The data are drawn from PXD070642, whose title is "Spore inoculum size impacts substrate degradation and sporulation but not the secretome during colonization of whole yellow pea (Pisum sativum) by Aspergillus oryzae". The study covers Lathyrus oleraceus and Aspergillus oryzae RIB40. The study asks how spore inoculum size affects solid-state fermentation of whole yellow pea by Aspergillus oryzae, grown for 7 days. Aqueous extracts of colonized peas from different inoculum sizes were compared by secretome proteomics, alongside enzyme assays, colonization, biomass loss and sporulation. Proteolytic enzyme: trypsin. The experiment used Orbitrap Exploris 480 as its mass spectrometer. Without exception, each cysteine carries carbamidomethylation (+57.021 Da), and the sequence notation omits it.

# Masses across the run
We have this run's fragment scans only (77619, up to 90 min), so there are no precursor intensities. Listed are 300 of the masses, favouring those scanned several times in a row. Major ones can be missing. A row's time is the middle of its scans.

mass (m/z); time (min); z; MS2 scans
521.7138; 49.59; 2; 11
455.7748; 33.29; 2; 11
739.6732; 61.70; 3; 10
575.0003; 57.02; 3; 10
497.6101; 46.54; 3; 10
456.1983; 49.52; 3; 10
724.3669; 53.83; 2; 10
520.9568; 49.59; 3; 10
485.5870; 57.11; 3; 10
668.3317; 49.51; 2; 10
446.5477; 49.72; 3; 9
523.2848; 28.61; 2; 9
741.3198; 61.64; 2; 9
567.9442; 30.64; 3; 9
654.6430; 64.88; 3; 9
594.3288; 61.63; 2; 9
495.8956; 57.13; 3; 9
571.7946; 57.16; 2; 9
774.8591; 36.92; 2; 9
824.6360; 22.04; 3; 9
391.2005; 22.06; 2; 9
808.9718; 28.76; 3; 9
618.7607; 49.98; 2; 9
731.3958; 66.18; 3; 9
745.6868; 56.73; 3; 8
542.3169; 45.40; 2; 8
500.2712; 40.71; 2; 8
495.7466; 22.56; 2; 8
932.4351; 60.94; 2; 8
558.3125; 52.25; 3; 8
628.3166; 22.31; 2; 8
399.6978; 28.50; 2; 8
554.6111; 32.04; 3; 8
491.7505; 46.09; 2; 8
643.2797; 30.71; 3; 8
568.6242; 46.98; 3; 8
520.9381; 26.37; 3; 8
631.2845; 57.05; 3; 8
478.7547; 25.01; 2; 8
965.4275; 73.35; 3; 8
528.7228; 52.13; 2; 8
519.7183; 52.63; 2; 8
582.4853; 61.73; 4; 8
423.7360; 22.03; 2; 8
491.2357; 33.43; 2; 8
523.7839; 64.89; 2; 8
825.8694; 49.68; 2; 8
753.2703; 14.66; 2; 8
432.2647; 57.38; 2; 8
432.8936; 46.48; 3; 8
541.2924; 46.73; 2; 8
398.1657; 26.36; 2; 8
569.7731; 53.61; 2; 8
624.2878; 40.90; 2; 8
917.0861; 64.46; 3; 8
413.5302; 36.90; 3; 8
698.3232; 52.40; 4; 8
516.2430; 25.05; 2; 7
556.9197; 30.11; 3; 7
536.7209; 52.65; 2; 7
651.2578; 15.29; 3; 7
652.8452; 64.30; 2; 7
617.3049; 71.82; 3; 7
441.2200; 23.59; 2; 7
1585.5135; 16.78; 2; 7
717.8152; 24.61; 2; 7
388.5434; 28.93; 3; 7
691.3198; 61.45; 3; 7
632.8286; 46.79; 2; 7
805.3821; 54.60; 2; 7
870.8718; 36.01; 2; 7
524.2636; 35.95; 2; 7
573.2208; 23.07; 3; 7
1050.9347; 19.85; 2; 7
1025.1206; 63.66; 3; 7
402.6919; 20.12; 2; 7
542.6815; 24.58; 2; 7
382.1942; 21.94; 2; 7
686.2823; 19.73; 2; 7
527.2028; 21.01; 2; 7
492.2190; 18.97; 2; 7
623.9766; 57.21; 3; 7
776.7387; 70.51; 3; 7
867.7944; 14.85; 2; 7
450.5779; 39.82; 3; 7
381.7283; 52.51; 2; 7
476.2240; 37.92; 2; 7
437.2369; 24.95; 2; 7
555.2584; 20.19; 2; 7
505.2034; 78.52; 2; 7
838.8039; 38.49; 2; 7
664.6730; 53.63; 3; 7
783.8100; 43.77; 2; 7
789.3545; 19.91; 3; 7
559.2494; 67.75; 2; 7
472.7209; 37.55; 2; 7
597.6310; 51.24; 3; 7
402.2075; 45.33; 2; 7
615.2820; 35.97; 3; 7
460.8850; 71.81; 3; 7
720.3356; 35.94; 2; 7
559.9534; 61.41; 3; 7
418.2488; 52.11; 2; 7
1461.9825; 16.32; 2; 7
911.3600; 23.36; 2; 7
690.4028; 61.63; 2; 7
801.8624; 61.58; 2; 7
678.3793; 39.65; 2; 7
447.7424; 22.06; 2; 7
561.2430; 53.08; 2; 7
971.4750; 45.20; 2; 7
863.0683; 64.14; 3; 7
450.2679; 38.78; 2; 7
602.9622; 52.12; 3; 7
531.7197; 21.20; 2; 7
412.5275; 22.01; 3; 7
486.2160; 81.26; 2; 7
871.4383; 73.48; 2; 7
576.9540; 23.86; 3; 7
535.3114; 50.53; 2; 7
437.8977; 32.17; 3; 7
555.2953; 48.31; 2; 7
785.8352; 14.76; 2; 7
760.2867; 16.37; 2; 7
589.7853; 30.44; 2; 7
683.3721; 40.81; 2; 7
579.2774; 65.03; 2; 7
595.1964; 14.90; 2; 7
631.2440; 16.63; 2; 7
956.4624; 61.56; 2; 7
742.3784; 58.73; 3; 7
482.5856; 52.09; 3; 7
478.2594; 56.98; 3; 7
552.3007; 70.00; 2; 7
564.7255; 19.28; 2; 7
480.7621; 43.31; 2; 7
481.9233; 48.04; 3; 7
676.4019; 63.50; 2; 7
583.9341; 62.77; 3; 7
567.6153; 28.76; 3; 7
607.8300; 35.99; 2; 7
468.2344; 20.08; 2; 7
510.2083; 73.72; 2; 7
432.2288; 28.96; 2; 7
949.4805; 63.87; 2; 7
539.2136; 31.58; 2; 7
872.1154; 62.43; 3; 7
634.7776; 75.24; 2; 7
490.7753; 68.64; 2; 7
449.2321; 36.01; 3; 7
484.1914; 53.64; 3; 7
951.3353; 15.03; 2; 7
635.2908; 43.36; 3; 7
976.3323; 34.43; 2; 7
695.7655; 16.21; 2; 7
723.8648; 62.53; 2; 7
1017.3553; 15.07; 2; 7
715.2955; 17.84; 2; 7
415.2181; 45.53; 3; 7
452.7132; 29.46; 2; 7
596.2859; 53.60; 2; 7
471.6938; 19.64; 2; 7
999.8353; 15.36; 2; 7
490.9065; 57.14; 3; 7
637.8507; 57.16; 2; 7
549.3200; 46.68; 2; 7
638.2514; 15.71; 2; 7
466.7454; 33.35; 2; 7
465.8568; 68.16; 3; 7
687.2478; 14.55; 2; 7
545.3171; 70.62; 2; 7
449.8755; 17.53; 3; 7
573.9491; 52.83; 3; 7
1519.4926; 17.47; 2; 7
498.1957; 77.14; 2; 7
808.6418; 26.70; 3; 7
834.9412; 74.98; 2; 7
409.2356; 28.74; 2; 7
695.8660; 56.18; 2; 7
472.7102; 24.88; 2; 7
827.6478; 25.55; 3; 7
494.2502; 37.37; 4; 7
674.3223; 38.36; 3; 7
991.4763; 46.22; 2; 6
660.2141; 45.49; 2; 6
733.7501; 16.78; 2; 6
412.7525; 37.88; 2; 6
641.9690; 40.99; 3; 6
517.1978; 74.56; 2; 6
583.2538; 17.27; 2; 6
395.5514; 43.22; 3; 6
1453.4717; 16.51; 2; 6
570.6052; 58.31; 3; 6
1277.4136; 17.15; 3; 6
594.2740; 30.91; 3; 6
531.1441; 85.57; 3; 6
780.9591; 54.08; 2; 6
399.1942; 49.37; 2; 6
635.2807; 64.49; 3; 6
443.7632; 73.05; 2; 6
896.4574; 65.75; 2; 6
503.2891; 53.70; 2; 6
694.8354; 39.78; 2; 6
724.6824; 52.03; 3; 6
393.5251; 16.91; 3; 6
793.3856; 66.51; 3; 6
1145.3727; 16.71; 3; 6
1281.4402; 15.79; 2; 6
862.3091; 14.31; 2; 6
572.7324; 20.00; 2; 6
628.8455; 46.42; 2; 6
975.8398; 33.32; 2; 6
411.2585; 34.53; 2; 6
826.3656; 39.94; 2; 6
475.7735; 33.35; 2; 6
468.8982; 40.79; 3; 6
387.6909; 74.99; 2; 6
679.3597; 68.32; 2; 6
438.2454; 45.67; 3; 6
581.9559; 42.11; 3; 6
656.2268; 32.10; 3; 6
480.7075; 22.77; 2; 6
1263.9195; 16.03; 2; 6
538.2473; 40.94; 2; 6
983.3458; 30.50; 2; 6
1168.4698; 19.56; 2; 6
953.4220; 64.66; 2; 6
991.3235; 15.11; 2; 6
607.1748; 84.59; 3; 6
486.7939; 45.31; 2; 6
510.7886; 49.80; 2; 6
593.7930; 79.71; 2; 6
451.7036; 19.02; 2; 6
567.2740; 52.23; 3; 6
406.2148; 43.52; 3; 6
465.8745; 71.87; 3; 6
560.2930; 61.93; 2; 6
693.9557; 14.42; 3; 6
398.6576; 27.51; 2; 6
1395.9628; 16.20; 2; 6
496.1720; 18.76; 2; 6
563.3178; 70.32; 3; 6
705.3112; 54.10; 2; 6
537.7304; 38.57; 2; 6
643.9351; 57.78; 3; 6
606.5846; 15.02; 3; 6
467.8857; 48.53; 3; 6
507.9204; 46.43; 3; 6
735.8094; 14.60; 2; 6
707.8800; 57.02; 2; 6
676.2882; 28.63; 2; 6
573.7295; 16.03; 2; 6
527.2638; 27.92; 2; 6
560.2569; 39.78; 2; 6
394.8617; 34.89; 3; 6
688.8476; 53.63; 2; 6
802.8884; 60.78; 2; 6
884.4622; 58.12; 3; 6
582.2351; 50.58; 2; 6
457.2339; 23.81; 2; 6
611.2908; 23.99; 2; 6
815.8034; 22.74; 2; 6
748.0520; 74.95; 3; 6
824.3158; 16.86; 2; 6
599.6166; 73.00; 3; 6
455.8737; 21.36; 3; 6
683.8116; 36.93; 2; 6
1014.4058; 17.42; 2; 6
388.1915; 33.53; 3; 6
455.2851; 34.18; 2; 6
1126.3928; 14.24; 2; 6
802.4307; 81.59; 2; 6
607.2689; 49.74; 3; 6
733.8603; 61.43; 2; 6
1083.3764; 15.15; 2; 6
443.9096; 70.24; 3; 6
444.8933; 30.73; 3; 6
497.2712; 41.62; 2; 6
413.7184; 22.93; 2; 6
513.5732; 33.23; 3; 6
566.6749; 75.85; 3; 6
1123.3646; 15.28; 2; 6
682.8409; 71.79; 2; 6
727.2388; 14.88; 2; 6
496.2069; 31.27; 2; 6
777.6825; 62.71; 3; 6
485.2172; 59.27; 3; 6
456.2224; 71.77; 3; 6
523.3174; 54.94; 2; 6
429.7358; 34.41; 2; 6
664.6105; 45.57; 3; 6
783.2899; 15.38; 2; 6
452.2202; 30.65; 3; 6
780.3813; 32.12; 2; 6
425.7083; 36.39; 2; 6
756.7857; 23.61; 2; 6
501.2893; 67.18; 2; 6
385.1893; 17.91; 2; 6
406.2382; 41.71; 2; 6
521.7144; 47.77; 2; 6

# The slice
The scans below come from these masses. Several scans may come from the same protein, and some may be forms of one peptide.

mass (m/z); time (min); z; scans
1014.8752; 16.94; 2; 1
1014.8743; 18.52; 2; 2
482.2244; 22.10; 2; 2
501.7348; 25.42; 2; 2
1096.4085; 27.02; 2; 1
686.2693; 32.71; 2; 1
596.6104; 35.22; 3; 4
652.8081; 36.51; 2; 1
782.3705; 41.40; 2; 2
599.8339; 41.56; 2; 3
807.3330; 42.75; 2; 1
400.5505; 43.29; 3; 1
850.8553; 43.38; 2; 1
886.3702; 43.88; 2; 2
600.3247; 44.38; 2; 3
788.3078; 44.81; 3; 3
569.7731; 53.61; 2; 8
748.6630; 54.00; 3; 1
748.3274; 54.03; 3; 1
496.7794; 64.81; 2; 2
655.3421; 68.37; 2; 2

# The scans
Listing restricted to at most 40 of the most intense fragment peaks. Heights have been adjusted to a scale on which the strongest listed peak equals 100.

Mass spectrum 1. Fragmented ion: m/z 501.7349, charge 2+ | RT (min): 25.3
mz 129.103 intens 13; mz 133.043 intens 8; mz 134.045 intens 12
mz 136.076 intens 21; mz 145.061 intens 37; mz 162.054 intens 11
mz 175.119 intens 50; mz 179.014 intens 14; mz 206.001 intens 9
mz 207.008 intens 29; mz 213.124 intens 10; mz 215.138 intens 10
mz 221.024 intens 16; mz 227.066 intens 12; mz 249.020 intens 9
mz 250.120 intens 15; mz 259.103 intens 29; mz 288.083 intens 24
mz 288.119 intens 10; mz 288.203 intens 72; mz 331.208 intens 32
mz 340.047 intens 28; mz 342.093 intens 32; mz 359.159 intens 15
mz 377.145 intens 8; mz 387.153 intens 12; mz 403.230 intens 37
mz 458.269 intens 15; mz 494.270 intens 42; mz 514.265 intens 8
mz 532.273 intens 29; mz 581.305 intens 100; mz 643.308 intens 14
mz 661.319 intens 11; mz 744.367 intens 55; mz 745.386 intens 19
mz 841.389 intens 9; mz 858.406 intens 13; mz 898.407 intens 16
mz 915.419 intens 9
Suggested sequence: SGNYSYGVR (confidence 0.99)
Peak assignments: immonium Y (136.076), b2 (145.061), y1 (175.119), b3 (259.103), y3 (331.208), y4 (494.270), y5 (581.305), y6 (744.367), y7-NH3 (841.389), y7 (858.406), y8-NH3 (898.407), y8 (915.419)

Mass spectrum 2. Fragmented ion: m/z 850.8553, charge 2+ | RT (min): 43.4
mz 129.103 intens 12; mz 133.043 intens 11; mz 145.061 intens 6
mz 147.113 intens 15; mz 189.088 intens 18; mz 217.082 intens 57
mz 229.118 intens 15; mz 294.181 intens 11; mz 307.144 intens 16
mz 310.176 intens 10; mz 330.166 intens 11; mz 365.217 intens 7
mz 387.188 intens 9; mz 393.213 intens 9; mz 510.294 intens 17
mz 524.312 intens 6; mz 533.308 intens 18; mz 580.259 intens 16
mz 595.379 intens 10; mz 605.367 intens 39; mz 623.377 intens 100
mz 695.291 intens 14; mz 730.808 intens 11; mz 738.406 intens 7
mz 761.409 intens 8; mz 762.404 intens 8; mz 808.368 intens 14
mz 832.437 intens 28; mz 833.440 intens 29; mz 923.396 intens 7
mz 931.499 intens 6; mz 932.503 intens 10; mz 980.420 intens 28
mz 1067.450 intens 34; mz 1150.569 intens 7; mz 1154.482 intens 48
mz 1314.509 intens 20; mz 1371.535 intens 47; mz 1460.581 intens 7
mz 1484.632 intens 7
Suggested sequence: SELGCSSGDLDCLCK (confidence 0.90)
Peak assignments: y1-H2O (129.103), immonium C(cam) (133.043), SG internal (145.061), y1 (147.113), a2 (189.088), b2 (217.082), DL internal (229.118), y2 (307.144), b3 (330.166), b4 (387.188), y4 (580.259), y5 (695.291), y6 (808.368), y7 (923.396), y8 (980.420), y9 (1067.450), y10 (1154.482), y11 (1314.509), y12 (1371.535)

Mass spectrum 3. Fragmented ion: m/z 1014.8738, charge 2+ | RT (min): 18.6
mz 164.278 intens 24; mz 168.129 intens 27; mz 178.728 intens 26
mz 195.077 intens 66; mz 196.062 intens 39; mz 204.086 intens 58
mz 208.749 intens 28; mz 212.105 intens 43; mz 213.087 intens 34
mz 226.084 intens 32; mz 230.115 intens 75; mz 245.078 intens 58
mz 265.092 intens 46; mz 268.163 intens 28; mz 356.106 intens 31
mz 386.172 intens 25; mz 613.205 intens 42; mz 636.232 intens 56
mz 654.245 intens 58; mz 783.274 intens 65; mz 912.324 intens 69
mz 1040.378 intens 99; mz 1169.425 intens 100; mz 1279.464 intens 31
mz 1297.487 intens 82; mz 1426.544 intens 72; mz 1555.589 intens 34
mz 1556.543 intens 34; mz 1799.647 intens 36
Suggested sequence: EHEEEEEQEQEEDENP (confidence 0.99)
Peak assignments: y2-H2O (212.105), y2-NH3 (213.087), y2 (230.115), ED internal (245.078), b5-H2O (636.232), b5 (654.245), b6 (783.274), b7 (912.324), b8 (1040.378), b9 (1169.425), b10-H2O (1279.464), b10 (1297.487), b11 (1426.544), b12 (1555.589), b14 (1799.647)

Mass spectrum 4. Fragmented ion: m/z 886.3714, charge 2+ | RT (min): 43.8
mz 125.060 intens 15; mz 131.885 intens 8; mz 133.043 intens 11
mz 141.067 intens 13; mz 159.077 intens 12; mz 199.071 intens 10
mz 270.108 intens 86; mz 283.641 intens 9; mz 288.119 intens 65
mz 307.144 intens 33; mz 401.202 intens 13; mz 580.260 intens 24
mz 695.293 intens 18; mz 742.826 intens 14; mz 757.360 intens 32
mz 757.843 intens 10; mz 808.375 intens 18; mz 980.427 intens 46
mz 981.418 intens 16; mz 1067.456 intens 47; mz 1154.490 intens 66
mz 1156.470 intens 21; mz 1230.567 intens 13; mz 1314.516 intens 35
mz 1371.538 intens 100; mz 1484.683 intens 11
Against scan 2, the neutral mass is about 71.03 Da heavier. The peaks in common include scan 2's y4, y5, y6, y8, y9, y10, y11 and y12. Moved by the same mass: scan 2's b2 to 288.119 (b3 here), b3 to 401.202 (b4 here).
Suggested sequence: ASELGCSSGDLDCLCK (confidence 0.99)
Peak assignments: immonium C(cam) (133.043), b2-H2O (141.067), b2 (159.077), b3-H2O (270.108), b3 (288.119), y2 (307.144), b4 (401.202), y4 (580.260), y5 (695.293), y13(2+) (742.826), y6 (808.375), y8 (980.427), y9 (1067.456), y10 (1154.490), y11 (1314.516), y12 (1371.538)

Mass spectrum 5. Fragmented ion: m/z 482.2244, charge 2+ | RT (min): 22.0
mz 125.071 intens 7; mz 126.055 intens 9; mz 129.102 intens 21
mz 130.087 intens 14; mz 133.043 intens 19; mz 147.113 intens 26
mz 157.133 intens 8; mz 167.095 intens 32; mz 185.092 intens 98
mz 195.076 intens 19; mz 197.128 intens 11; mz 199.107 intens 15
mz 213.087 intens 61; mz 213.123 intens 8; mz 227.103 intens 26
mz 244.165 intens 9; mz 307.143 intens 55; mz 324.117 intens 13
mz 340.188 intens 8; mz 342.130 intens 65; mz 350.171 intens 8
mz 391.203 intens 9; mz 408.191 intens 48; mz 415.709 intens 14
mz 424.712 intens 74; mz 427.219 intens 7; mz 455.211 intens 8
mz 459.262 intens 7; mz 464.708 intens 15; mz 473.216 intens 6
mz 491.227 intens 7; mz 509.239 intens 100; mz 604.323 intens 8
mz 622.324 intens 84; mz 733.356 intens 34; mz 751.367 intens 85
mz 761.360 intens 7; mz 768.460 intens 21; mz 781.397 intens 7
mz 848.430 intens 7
Suggested sequence: DPELTTCK (confidence 0.99)
Peak assignments: y1-H2O (129.102), y1-NH3 (130.087), immonium C(cam) (133.043), y1 (147.113), a2 (185.092), b2-H2O (195.076), PE-CO internal (199.107), b2 (213.087), PE internal (227.103), y2 (307.143), b3-H2O (324.117), PEL internal (340.188), b3 (342.130), y3 (408.191), y7-H2O(2+) (415.709), y7(2+) (424.712), a4 (427.219), b4 (455.211), precursor-H2O(2+) (473.216), y4-H2O (491.227), y4 (509.239), y5 (622.324), y6-H2O (733.356), y6 (751.367)

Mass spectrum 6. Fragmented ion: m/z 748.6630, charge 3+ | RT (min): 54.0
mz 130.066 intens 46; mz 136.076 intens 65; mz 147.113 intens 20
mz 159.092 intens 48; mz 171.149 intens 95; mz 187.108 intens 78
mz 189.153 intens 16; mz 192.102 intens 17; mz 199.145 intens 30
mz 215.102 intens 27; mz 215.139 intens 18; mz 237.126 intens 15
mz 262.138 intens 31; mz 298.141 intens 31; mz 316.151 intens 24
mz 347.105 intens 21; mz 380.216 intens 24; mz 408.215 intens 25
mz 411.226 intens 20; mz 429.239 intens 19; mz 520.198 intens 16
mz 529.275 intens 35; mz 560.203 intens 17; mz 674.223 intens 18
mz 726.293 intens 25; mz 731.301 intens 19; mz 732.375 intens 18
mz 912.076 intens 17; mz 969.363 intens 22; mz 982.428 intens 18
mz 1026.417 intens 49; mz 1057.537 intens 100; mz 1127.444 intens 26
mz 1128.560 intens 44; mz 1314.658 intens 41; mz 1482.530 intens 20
Suggested sequence: DVTIVECGELTGQDYDDADK as its M+1 isotope (confidence 0.90)
Peak assignments: immonium Y (136.076), y1 (147.113), a2 (187.108), b2 (215.102), y2 (262.138), b3-H2O (298.141), b3 (316.151), ECG internal (347.105), b4-H2O (411.226), b4 (429.239), y6 (726.293), y8 (969.363), y9 (1026.417), y10 (1127.444)

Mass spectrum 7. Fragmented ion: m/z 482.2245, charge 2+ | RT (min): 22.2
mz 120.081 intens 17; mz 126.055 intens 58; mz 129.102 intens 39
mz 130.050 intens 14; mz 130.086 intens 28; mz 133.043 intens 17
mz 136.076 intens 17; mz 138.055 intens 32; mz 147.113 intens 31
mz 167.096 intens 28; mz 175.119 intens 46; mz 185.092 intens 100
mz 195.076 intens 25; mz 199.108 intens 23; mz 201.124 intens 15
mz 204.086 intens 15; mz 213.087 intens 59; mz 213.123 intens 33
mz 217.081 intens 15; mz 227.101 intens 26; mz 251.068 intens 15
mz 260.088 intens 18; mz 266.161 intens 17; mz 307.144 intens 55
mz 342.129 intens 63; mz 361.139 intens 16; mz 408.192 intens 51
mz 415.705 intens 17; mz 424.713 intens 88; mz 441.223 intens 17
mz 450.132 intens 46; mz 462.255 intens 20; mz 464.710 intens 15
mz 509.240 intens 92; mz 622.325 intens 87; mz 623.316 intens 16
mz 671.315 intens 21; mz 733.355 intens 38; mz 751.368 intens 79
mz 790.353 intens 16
The same precursor as scan 5 and at about the same time. The peaks in common include scan 5's b3, y1, y2, y3, y4, y5, y6 and y7(2+).
Suggested sequence: DPELTTCK (confidence 0.99)
Peak assignments: y1-H2O (129.102), y1-NH3 (130.086), immonium C(cam) (133.043), y1 (147.113), a2 (185.092), b2-H2O (195.076), PE-CO internal (199.108), b2 (213.087), PE internal (227.101), y2 (307.144), b3 (342.129), y3 (408.192), y7-H2O(2+) (415.705), y7(2+) (424.713), y4 (509.240), y5 (622.325), y6-H2O (733.355), y6 (751.368)

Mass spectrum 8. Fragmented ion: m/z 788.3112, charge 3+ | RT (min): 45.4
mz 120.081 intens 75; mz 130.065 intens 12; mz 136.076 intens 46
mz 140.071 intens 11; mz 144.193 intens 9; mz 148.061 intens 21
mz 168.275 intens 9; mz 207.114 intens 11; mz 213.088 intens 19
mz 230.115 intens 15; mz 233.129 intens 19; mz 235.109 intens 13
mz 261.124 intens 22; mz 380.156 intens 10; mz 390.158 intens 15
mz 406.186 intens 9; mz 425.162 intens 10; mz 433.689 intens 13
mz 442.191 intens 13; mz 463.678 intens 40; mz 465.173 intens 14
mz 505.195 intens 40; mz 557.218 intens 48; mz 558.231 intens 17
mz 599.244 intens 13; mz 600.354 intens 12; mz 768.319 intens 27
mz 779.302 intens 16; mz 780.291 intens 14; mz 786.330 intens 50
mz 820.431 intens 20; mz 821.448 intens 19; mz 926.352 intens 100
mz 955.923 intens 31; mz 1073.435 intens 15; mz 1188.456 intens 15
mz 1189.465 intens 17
Suggested sequence: QTPDATGDPYEDFPDDHQGEE (confidence 0.90)
Peak assignments: immonium F (120.081), immonium Y (136.076), y1 (148.061), b2-NH3 (213.088), b2 (230.115), PY-CO internal (233.129), PY internal (261.124), b4 (442.191), y8(2+) (463.678), PDDH internal (465.173), DPYE internal (505.195), PDATGD internal (557.218), y5 (599.244), b8-H2O (768.319), b8 (786.330), y8 (926.352), y10 (1188.456), y10+i (1189.465)

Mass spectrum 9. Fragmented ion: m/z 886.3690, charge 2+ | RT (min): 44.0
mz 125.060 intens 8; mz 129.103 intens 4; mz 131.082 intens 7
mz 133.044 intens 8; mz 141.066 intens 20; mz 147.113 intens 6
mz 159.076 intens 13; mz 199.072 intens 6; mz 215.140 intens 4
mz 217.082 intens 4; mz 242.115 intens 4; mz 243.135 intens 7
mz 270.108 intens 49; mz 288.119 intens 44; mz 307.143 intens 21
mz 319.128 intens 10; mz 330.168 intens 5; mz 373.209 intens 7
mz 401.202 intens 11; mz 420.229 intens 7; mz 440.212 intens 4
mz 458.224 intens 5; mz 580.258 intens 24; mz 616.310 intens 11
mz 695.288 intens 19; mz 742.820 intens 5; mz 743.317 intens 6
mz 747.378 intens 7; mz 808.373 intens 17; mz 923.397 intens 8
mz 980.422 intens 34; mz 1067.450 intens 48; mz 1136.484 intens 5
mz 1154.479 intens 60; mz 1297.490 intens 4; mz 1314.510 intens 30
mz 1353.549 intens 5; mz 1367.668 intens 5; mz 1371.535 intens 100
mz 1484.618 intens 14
The same precursor as scan 4 and at about the same time. The peaks in common include scan 4's y4, y5, y6, y8, y9, y10, y11 and y12.
Suggested sequence: ASELGCSSGDLDCLCK (confidence 0.99)
Peak assignments: y1-H2O (129.103), a2 (131.082), immonium C(cam) (133.044), b2-H2O (141.066), y1 (147.113), b2 (159.076), SE-H2O internal (199.072), EL-CO internal (215.140), SE internal (217.082), EL internal (243.135), b3-H2O (270.108), b3 (288.119), y2 (307.143), SEL internal (330.168), a4 (373.209), b4 (401.202), y3 (420.229), b5-H2O (440.212), b5 (458.224), y4 (580.258), y5 (695.288), y6 (808.373), y7 (923.397), y8 (980.422), y9 (1067.450), y10 (1154.479), y11-NH3 (1297.490), y11 (1314.510), y12 (1371.535), y13 (1484.618)

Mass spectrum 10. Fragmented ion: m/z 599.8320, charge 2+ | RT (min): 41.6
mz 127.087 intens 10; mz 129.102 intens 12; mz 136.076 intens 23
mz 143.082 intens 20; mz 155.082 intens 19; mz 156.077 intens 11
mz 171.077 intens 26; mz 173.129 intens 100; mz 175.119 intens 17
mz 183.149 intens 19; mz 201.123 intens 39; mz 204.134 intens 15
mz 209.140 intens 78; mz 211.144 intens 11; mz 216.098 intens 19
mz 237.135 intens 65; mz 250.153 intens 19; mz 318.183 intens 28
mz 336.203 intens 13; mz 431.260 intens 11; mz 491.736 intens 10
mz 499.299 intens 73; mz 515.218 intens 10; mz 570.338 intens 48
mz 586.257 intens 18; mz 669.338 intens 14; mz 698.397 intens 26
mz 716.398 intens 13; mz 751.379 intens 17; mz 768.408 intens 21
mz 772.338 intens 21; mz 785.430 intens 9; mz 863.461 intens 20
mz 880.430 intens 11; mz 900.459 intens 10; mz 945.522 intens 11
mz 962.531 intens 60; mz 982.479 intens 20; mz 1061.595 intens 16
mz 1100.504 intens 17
Suggested sequence: HVVFGEVINGK (confidence 0.99)
Peak assignments: y1-H2O (129.102), y2 (204.134), a2 (209.140), b2 (237.135), y3 (318.183), b3 (336.203), y4 (431.260), b6 (669.338), y7 (716.398), b7 (768.408), y8 (863.461), y9 (962.531), y10 (1061.595)

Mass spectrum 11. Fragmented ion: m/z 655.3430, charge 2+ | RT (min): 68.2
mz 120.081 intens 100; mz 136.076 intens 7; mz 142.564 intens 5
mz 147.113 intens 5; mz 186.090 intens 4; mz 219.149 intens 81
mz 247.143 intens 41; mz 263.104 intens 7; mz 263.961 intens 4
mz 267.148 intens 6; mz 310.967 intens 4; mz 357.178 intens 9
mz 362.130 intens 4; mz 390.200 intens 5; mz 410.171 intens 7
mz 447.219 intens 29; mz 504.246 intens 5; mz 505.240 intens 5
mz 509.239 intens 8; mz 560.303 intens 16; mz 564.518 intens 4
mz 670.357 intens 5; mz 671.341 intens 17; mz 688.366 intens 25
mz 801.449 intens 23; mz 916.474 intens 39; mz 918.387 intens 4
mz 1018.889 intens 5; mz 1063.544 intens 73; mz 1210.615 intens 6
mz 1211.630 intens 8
Suggested sequence: VFFDIQIGNEK (confidence 0.99)
Peak assignments: immonium F (120.081), y1 (147.113), a2 (219.149), b2 (247.143), FD internal (263.104), DIQ internal (357.178), y3 (390.200), FFD internal (410.171), y4 (447.219), FDIQ internal (504.246), b4 (509.239), y5 (560.303), y6-H2O (670.357), y6-NH3 (671.341), y6 (688.366), y7 (801.449), y8 (916.474), y9 (1063.544), y10 (1210.615)

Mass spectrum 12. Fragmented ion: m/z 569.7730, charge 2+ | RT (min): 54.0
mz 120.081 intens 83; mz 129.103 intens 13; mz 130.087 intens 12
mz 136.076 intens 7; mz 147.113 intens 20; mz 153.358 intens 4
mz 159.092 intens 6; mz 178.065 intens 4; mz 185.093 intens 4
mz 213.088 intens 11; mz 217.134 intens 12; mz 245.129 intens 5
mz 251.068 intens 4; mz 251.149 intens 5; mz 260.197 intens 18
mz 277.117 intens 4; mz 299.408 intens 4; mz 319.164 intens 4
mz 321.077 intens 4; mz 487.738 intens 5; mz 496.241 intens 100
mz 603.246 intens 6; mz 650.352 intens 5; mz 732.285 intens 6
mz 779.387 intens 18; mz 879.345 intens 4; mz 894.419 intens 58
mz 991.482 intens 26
Suggested sequence: FPDENFELK (confidence 0.99)
Peak assignments: immonium F (120.081), y1-H2O (129.103), y1-NH3 (130.087), y1 (147.113), PD-CO internal (185.093), PD internal (213.088), a2 (217.134), b2 (245.129), y2 (260.197), FE internal (277.117), y8(2+) (496.241), b5 (603.246), y5 (650.352), PDENFE internal (732.285), y6 (779.387), b7 (879.345), y7 (894.419), y8 (991.482)

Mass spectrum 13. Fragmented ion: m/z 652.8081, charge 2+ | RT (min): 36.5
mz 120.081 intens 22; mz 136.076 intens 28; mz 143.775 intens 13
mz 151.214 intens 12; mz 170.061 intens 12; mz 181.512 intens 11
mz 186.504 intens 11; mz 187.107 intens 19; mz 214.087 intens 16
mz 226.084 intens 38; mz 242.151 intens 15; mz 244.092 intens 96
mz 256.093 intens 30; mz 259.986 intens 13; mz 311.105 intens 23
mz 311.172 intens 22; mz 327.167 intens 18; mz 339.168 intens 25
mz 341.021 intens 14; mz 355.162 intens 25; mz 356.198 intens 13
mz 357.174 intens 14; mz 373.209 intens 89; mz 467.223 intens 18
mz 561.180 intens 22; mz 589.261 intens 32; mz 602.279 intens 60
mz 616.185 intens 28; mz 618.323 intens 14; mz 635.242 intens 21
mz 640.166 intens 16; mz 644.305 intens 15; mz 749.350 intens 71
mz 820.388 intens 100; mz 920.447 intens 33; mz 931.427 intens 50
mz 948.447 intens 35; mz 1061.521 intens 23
Suggested sequence: ENIQAFGGDPEK (confidence 0.99)
Peak assignments: immonium F (120.081), b2-H2O (226.084), IQ internal (242.151), b2 (244.092), b3-H2O (339.168), b3 (357.174), y3 (373.209), b4-H2O (467.223), y6 (602.279), precursor-NH3(2+) (644.305), y7 (749.350), y8 (820.388), y9-NH3 (931.427), y9 (948.447), y10 (1061.521)

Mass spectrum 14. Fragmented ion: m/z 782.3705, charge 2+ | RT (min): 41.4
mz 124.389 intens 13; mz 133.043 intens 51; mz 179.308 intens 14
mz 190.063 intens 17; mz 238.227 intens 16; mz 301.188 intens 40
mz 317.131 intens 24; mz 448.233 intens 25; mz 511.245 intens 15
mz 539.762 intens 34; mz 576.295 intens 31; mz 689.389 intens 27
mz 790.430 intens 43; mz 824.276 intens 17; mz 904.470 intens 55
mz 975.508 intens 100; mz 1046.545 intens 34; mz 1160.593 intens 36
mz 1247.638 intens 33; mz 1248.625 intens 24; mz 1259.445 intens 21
Suggested sequence: VGCSNAANTLQCLR (confidence 0.99)
Peak assignments: immonium C(cam) (133.043), b3 (317.131), y3 (448.233), y4 (576.295), y5 (689.389), y6 (790.430), y7 (904.470), y8 (975.508), y9 (1046.545), y10 (1160.593), y11 (1247.638)

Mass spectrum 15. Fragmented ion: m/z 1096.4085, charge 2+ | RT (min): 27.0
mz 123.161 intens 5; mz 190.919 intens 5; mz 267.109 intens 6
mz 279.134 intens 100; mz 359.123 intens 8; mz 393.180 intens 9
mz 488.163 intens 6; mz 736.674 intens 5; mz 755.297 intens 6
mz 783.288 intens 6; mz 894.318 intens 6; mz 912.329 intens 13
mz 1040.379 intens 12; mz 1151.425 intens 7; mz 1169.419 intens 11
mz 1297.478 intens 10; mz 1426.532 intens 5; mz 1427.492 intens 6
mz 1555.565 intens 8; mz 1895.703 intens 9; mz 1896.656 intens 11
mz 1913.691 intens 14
Compared with scan 3, this peptide measures about 163.07 Da heavier. Shared peaks include scan 3's b6, b7, b8, b9, b10, b11 and b12. Shifted by that mass: that scan's y2 to 393.180 (y3 here).
Suggested sequence: EHEEEEEQEQEEDENPY (confidence 0.99)
Peak assignments: b2 (267.109), y2 (279.134), y3 (393.180), EDEN internal (488.163), b6 (783.288), b7-H2O (894.318), b7 (912.329), b8 (1040.379), b9-H2O (1151.425), b9 (1169.419), b10 (1297.478), b11 (1426.532), b12 (1555.565), b15-H2O (1895.703), b15-NH3 (1896.656), b15 (1913.691)

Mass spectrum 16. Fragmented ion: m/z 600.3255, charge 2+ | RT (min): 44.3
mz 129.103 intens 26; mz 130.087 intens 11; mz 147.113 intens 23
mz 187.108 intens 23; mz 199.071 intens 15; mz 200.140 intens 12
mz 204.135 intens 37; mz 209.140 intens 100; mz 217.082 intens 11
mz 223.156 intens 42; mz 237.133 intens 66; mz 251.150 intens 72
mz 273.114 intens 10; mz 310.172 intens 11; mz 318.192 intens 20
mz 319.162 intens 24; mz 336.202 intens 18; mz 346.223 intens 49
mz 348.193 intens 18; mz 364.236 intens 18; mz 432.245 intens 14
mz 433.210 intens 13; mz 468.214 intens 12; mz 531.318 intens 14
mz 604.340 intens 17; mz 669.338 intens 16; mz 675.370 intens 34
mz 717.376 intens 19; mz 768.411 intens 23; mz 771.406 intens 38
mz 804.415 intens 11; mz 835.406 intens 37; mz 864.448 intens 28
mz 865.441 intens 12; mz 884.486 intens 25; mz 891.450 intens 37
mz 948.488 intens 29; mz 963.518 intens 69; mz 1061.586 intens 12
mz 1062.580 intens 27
Relative to scan 10, the neutral mass is about 0.99 Da heavier. Recurring here: that scan's b2, b3, b6, b7 and y2. Moved by the same mass: that scan's y3 to 319.162, y4 to 432.245, y7 to 717.376, y8 to 864.448, y9 to 963.518.
Suggested sequence: HVVFGEVIN[+0.9840]GK (confidence 0.99)
Peak assignments: y1-H2O (129.103), y1-NH3 (130.087), y1 (147.113), y2-NH3 (187.108), y2 (204.135), a2 (209.140), b2 (237.133), b3-H2O (318.192), y3 (319.162), b3 (336.202), y4 (432.245), VFGE internal (433.210), y5 (531.318), b6 (669.338), y7 (717.376), b7 (768.411), y8 (864.448), y9 (963.518), y10 (1062.580)

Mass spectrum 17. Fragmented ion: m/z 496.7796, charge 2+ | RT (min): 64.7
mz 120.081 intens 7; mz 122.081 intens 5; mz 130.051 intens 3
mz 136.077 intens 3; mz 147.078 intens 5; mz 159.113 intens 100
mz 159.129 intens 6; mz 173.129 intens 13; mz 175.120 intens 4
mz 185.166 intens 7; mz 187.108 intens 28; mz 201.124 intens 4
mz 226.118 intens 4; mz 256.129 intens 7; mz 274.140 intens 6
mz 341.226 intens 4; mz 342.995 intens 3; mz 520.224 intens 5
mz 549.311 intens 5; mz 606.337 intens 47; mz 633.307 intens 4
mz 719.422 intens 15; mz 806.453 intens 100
Suggested sequence: SVSLGNLFR (confidence 0.99)
Peak assignments: immonium F (120.081), a2 (159.113), SL-CO internal (173.129), y1 (175.120), b2 (187.108), SL internal (201.124), b3-H2O (256.129), b3 (274.140), y4 (549.311), y5 (606.337), y6 (719.422), y7 (806.453)

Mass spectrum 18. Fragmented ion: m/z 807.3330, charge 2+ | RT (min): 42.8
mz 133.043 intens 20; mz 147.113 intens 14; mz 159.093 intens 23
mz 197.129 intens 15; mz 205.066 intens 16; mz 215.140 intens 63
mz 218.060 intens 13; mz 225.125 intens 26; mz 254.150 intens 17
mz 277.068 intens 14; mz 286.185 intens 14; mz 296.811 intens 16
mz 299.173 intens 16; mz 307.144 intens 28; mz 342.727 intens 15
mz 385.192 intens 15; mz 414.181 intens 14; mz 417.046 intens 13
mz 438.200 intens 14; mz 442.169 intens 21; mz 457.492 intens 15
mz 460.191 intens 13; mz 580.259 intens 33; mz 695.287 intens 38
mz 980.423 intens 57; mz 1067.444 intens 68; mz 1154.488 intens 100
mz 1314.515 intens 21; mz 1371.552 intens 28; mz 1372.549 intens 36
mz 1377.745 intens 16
Compared with scan 2, the neutral mass is about 87.04 Da lighter. Recurring here: that scan's y2, y4, y5, y8, y9, y10, y11 and y12.
Suggested sequence: ELGCSSGDLDCLCK (confidence 0.99)
Peak assignments: immonium C(cam) (133.043), y1 (147.113), a2 (215.140), GC internal (218.060), b2-H2O (225.125), y2 (307.144), b4 (460.191), y4 (580.259), y5 (695.287), y8 (980.423), y9 (1067.444), y10 (1154.488), y11 (1314.515), y12 (1371.552), y12+i (1372.549)

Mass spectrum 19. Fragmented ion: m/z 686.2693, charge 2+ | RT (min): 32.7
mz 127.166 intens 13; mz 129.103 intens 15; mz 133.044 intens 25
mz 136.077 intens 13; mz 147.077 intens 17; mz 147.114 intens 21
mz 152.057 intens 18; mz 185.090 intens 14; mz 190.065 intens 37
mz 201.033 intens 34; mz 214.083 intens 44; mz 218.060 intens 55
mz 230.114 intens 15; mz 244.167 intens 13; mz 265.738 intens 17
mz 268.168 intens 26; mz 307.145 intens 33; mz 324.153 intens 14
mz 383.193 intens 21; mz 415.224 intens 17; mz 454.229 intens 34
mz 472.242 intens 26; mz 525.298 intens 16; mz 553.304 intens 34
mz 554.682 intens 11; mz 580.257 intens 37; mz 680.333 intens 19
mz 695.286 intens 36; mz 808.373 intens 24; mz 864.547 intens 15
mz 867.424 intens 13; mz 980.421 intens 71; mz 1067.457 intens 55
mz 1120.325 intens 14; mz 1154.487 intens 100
Compared with scan 18, the neutral mass is about 242.13 Da lighter. Shared peaks include that scan's y1, y2, y4, y5, y8, y9 and y10. Moved by the same mass: that scan's b4 to 218.060 (b2 here).
Suggested sequence: GCSSGDLDCLCK (confidence 0.99)
Peak assignments: y1-H2O (129.103), immonium C(cam) (133.044), y1 (147.114), a2 (190.065), b2 (218.060), y2 (307.145), y4 (580.257), y5 (695.286), y6 (808.373), y8 (980.421), y9 (1067.457), y10 (1154.487)

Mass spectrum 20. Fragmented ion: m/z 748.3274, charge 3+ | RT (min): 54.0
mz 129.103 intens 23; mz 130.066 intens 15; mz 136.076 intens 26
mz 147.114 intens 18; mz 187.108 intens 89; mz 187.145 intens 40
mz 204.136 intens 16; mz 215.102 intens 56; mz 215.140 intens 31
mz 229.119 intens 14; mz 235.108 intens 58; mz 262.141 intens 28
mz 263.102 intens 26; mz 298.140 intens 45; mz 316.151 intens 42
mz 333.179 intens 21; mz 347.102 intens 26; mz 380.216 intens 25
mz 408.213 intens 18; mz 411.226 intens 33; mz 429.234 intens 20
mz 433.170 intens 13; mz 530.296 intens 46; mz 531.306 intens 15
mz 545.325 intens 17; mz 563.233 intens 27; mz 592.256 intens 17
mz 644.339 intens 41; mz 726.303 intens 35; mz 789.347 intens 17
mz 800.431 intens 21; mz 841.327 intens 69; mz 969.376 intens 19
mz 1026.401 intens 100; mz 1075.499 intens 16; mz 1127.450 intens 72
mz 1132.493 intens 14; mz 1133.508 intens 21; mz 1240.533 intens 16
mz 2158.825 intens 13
Suggested sequence: DVTIVECGELTGQDYDDADK (confidence 0.99)
Peak assignments: y1-H2O (129.103), immonium Y (136.076), y1 (147.114), a2 (187.108), TI-CO internal (187.145), b2 (215.102), TI internal (215.140), VE internal (229.119), y2 (262.141), b3-H2O (298.140), b3 (316.151), y3 (333.179), ECG internal (347.102), b4-H2O (411.226), b4 (429.234), y5 (563.233), y6 (726.303), y7 (841.327), y8 (969.376), y9 (1026.401), y10 (1127.450), y11 (1240.533)

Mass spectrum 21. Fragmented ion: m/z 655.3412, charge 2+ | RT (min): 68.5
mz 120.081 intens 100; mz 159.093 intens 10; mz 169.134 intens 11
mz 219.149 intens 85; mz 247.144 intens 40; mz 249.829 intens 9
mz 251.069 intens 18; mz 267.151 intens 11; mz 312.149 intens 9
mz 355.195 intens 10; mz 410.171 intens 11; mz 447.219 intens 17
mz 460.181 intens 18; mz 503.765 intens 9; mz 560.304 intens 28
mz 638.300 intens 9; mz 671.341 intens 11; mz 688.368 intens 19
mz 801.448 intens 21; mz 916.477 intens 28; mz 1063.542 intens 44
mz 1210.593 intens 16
Same precursor as scan 11 and at about the same time. Recurring here: that scan's b2, y4, y5, y6, y7, y8 and y9.
Suggested sequence: VFFDIQIGNEK (confidence 0.99)
Peak assignments: immonium F (120.081), a2 (219.149), b2 (247.144), FFD internal (410.171), y4 (447.219), y5 (560.304), y6-NH3 (671.341), y6 (688.368), y7 (801.448), y8 (916.477), y9 (1063.542)

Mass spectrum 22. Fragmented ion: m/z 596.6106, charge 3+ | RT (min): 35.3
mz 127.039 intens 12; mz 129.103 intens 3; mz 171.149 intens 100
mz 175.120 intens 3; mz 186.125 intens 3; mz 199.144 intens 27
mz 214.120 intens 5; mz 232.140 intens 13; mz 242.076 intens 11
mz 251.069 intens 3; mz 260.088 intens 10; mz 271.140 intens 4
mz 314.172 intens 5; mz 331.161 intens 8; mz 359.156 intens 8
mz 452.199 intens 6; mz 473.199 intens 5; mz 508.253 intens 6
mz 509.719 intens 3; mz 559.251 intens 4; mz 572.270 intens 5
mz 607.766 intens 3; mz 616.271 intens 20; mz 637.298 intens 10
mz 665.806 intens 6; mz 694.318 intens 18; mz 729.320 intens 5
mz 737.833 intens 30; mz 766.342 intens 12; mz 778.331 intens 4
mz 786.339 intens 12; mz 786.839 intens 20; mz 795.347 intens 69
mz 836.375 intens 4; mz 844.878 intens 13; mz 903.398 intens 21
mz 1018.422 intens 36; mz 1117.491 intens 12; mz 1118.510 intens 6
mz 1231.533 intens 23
Suggested sequence: VVDEINQGM[+15.9949]DPRNER (confidence 0.90)
Peak assignments: a2 (171.149), y1 (175.120), b2 (199.144), b3 (314.172), y10-H2O(2+) (607.766), y12-NH3(2+) (729.320), y12(2+) (737.833), y13-H2O(2+) (786.339), y13-NH3(2+) (786.839), y13(2+) (795.347), y14-NH3(2+) (836.375), y14(2+) (844.878), b10 (1117.491), y9 (1118.510)

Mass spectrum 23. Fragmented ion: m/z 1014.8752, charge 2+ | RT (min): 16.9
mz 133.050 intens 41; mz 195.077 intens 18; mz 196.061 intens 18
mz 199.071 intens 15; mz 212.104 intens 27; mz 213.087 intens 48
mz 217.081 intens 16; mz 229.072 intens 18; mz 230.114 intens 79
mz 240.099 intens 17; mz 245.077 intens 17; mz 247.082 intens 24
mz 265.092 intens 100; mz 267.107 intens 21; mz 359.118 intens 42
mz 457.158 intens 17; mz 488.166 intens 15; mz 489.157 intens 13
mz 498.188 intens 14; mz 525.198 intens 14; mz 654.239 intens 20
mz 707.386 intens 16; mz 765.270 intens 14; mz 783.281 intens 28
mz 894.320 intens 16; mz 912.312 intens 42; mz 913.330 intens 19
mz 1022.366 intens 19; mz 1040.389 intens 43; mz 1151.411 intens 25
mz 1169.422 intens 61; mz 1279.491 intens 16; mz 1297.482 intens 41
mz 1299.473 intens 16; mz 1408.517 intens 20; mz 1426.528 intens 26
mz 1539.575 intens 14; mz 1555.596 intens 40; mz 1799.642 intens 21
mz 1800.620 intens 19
Same precursor as scan 3, but 2 min earlier. Shared peaks include scan 3's b7, b8, b9, b10, b11, b12, b14 and y2.
Suggested sequence: EHEEEEEQEQEEDENP (confidence 0.99)
Peak assignments: y2-H2O (212.104), y2-NH3 (213.087), ED-CO internal (217.081), y2 (230.114), ED internal (245.077), b2 (267.107), DEN internal (359.118), y4-NH3 (457.158), EDEN internal (488.166), b4 (525.198), b5 (654.239), b6-H2O (765.270), b6 (783.281), b7-H2O (894.320), b7 (912.312), b8-H2O (1022.366), b8 (1040.389), b9-H2O (1151.411), b9 (1169.422), b10-H2O (1279.491), b10 (1297.482), b11-H2O (1408.517), b11 (1426.528), b12 (1555.596), b14 (1799.642)

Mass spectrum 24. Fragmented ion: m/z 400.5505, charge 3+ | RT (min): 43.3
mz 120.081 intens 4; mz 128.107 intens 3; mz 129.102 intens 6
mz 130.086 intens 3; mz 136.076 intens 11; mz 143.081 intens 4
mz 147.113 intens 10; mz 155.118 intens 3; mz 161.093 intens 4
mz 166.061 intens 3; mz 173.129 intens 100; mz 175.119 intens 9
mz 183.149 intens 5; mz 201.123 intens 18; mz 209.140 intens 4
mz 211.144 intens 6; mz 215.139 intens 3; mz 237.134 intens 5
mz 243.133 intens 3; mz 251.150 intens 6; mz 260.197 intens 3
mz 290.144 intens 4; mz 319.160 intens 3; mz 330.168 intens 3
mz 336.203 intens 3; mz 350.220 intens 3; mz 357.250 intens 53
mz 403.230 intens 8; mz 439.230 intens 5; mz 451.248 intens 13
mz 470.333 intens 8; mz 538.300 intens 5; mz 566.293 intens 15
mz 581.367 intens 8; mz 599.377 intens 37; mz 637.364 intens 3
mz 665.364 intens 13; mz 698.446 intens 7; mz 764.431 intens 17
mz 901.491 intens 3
Suggested sequence: no peptide assigned

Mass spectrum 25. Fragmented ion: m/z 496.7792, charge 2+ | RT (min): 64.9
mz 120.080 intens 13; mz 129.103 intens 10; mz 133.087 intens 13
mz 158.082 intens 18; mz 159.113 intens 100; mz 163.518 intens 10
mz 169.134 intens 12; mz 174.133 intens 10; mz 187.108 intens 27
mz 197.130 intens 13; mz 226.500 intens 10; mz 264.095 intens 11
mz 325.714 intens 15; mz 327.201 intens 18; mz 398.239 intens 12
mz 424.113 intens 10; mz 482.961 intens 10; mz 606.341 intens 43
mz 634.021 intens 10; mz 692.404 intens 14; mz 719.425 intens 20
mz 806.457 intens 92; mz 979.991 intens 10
The same precursor as scan 17 and at about the same time. Recurring here: that scan's b2, y5, y6 and y7.
Suggested sequence: SVSLGNLFR (confidence 0.75)
Peak assignments: immonium F (120.080), a2 (159.113), b2 (187.108), LGNL internal (398.239), y5 (606.341), y6 (719.425), y7 (806.457)

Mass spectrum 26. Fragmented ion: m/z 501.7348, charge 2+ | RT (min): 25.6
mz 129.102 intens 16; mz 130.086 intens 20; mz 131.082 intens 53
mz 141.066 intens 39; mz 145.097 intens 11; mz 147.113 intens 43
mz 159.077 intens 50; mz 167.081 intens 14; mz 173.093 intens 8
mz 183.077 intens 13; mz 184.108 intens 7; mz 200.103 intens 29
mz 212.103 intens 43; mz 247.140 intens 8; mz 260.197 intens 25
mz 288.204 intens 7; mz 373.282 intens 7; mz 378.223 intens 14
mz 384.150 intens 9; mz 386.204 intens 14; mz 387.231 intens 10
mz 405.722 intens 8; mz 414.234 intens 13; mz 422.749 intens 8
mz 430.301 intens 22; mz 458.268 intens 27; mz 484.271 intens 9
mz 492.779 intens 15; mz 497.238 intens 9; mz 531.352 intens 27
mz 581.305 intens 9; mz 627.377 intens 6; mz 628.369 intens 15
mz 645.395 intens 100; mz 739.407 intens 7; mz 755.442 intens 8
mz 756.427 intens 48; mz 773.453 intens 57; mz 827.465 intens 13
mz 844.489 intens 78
Suggested sequence: SGNYSYGVR (confidence 0.60)
Peak assignments: y5 (581.305)
Further peaks fit a co-eluting peptide: GTAQNTGLIK/2 at m/z 501.78, with y1 (147.113), b2 (159.077), y2 (260.197), y3 (373.282), y4 (430.301), y5 (531.352), y6 (645.395), y7 (773.453), y8 (844.489)

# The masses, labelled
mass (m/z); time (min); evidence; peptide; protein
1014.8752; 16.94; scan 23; EHEEEEEQEQEEDENP; p54
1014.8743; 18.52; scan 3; EHEEEEEQEQEEDENP; p54
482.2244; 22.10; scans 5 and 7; DPELTTCK; p54
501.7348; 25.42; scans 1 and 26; SGNYSYGVR; DNA, SC103 (Q2TY56)
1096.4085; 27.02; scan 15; EHEEEEEQEQEEDENPY; p54
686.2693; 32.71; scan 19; GCSSGDLDCLCK; DNA, SC103 (Q2TY56)
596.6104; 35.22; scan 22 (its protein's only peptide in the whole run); VVDEINQGM[+15.9949]DPRNER; Structural maintenance of chromosomes protein 5 (Q2U6P2) (rests on one peptide)
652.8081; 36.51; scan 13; ENIQAFGGDPEK; Carboxylic ester hydrolase (Q2UC28)
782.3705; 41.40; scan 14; VGCSNAANTLQCLR; Carboxylic ester hydrolase (Q2UC28)
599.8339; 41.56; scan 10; HVVFGEVINGK; cpr6
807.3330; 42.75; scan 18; ELGCSSGDLDCLCK; DNA, SC103 (Q2TY56)
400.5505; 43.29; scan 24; unknown; -
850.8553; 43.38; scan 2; SELGCSSGDLDCLCK; DNA, SC103 (Q2TY56)
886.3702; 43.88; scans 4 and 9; ASELGCSSGDLDCLCK; DNA, SC103 (Q2TY56)
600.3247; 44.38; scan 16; HVVFGEVIN[+0.9840]GK; cpr6
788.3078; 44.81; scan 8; QTPDATGDPYEDFPDDHQGEE; cpr6
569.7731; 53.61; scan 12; FPDENFELK; cpr6
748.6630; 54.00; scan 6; DVTIVECGELTGQDYDDADK as its M+1 isotope; cpr6
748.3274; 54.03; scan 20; DVTIVECGELTGQDYDDADK; cpr6
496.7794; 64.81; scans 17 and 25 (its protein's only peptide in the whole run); SVSLGNLFR; DNA, SC020 (Q2U402) (rests on one peptide)
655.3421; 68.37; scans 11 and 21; VFFDIQIGNEK; cpr6

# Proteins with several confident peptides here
- Scans 1, 2, 4, 9, 18 and 19: 5 peptides of DNA, SC103 (AO090103000384, Q2TY56). These scans cover residues 39-63 of its 274 residues. Scan 26 may belong here too.
- Scans 3, 5, 7, 15 and 23: 3 peptides of p54 protein (p54, O49927, Pisum sativum). These scans cover residues 32-39 and 75-91 of its 483 residues.
- Scans 6, 8, 10, 11, 12, 16, 20 and 21: 5 peptides of Peptidyl-prolyl cis-trans isomerase D (cpr6, Q2U0E0). These scans cover residues 10-20, 92-100, 135-145 and 164-204 of its 371 residues.
- Scans 13 and 14: 2 peptides of Carboxylic ester hydrolase (AO090012000766, Q2UC28). These scans cover residues 197-208 and 268-281 of its 543 residues.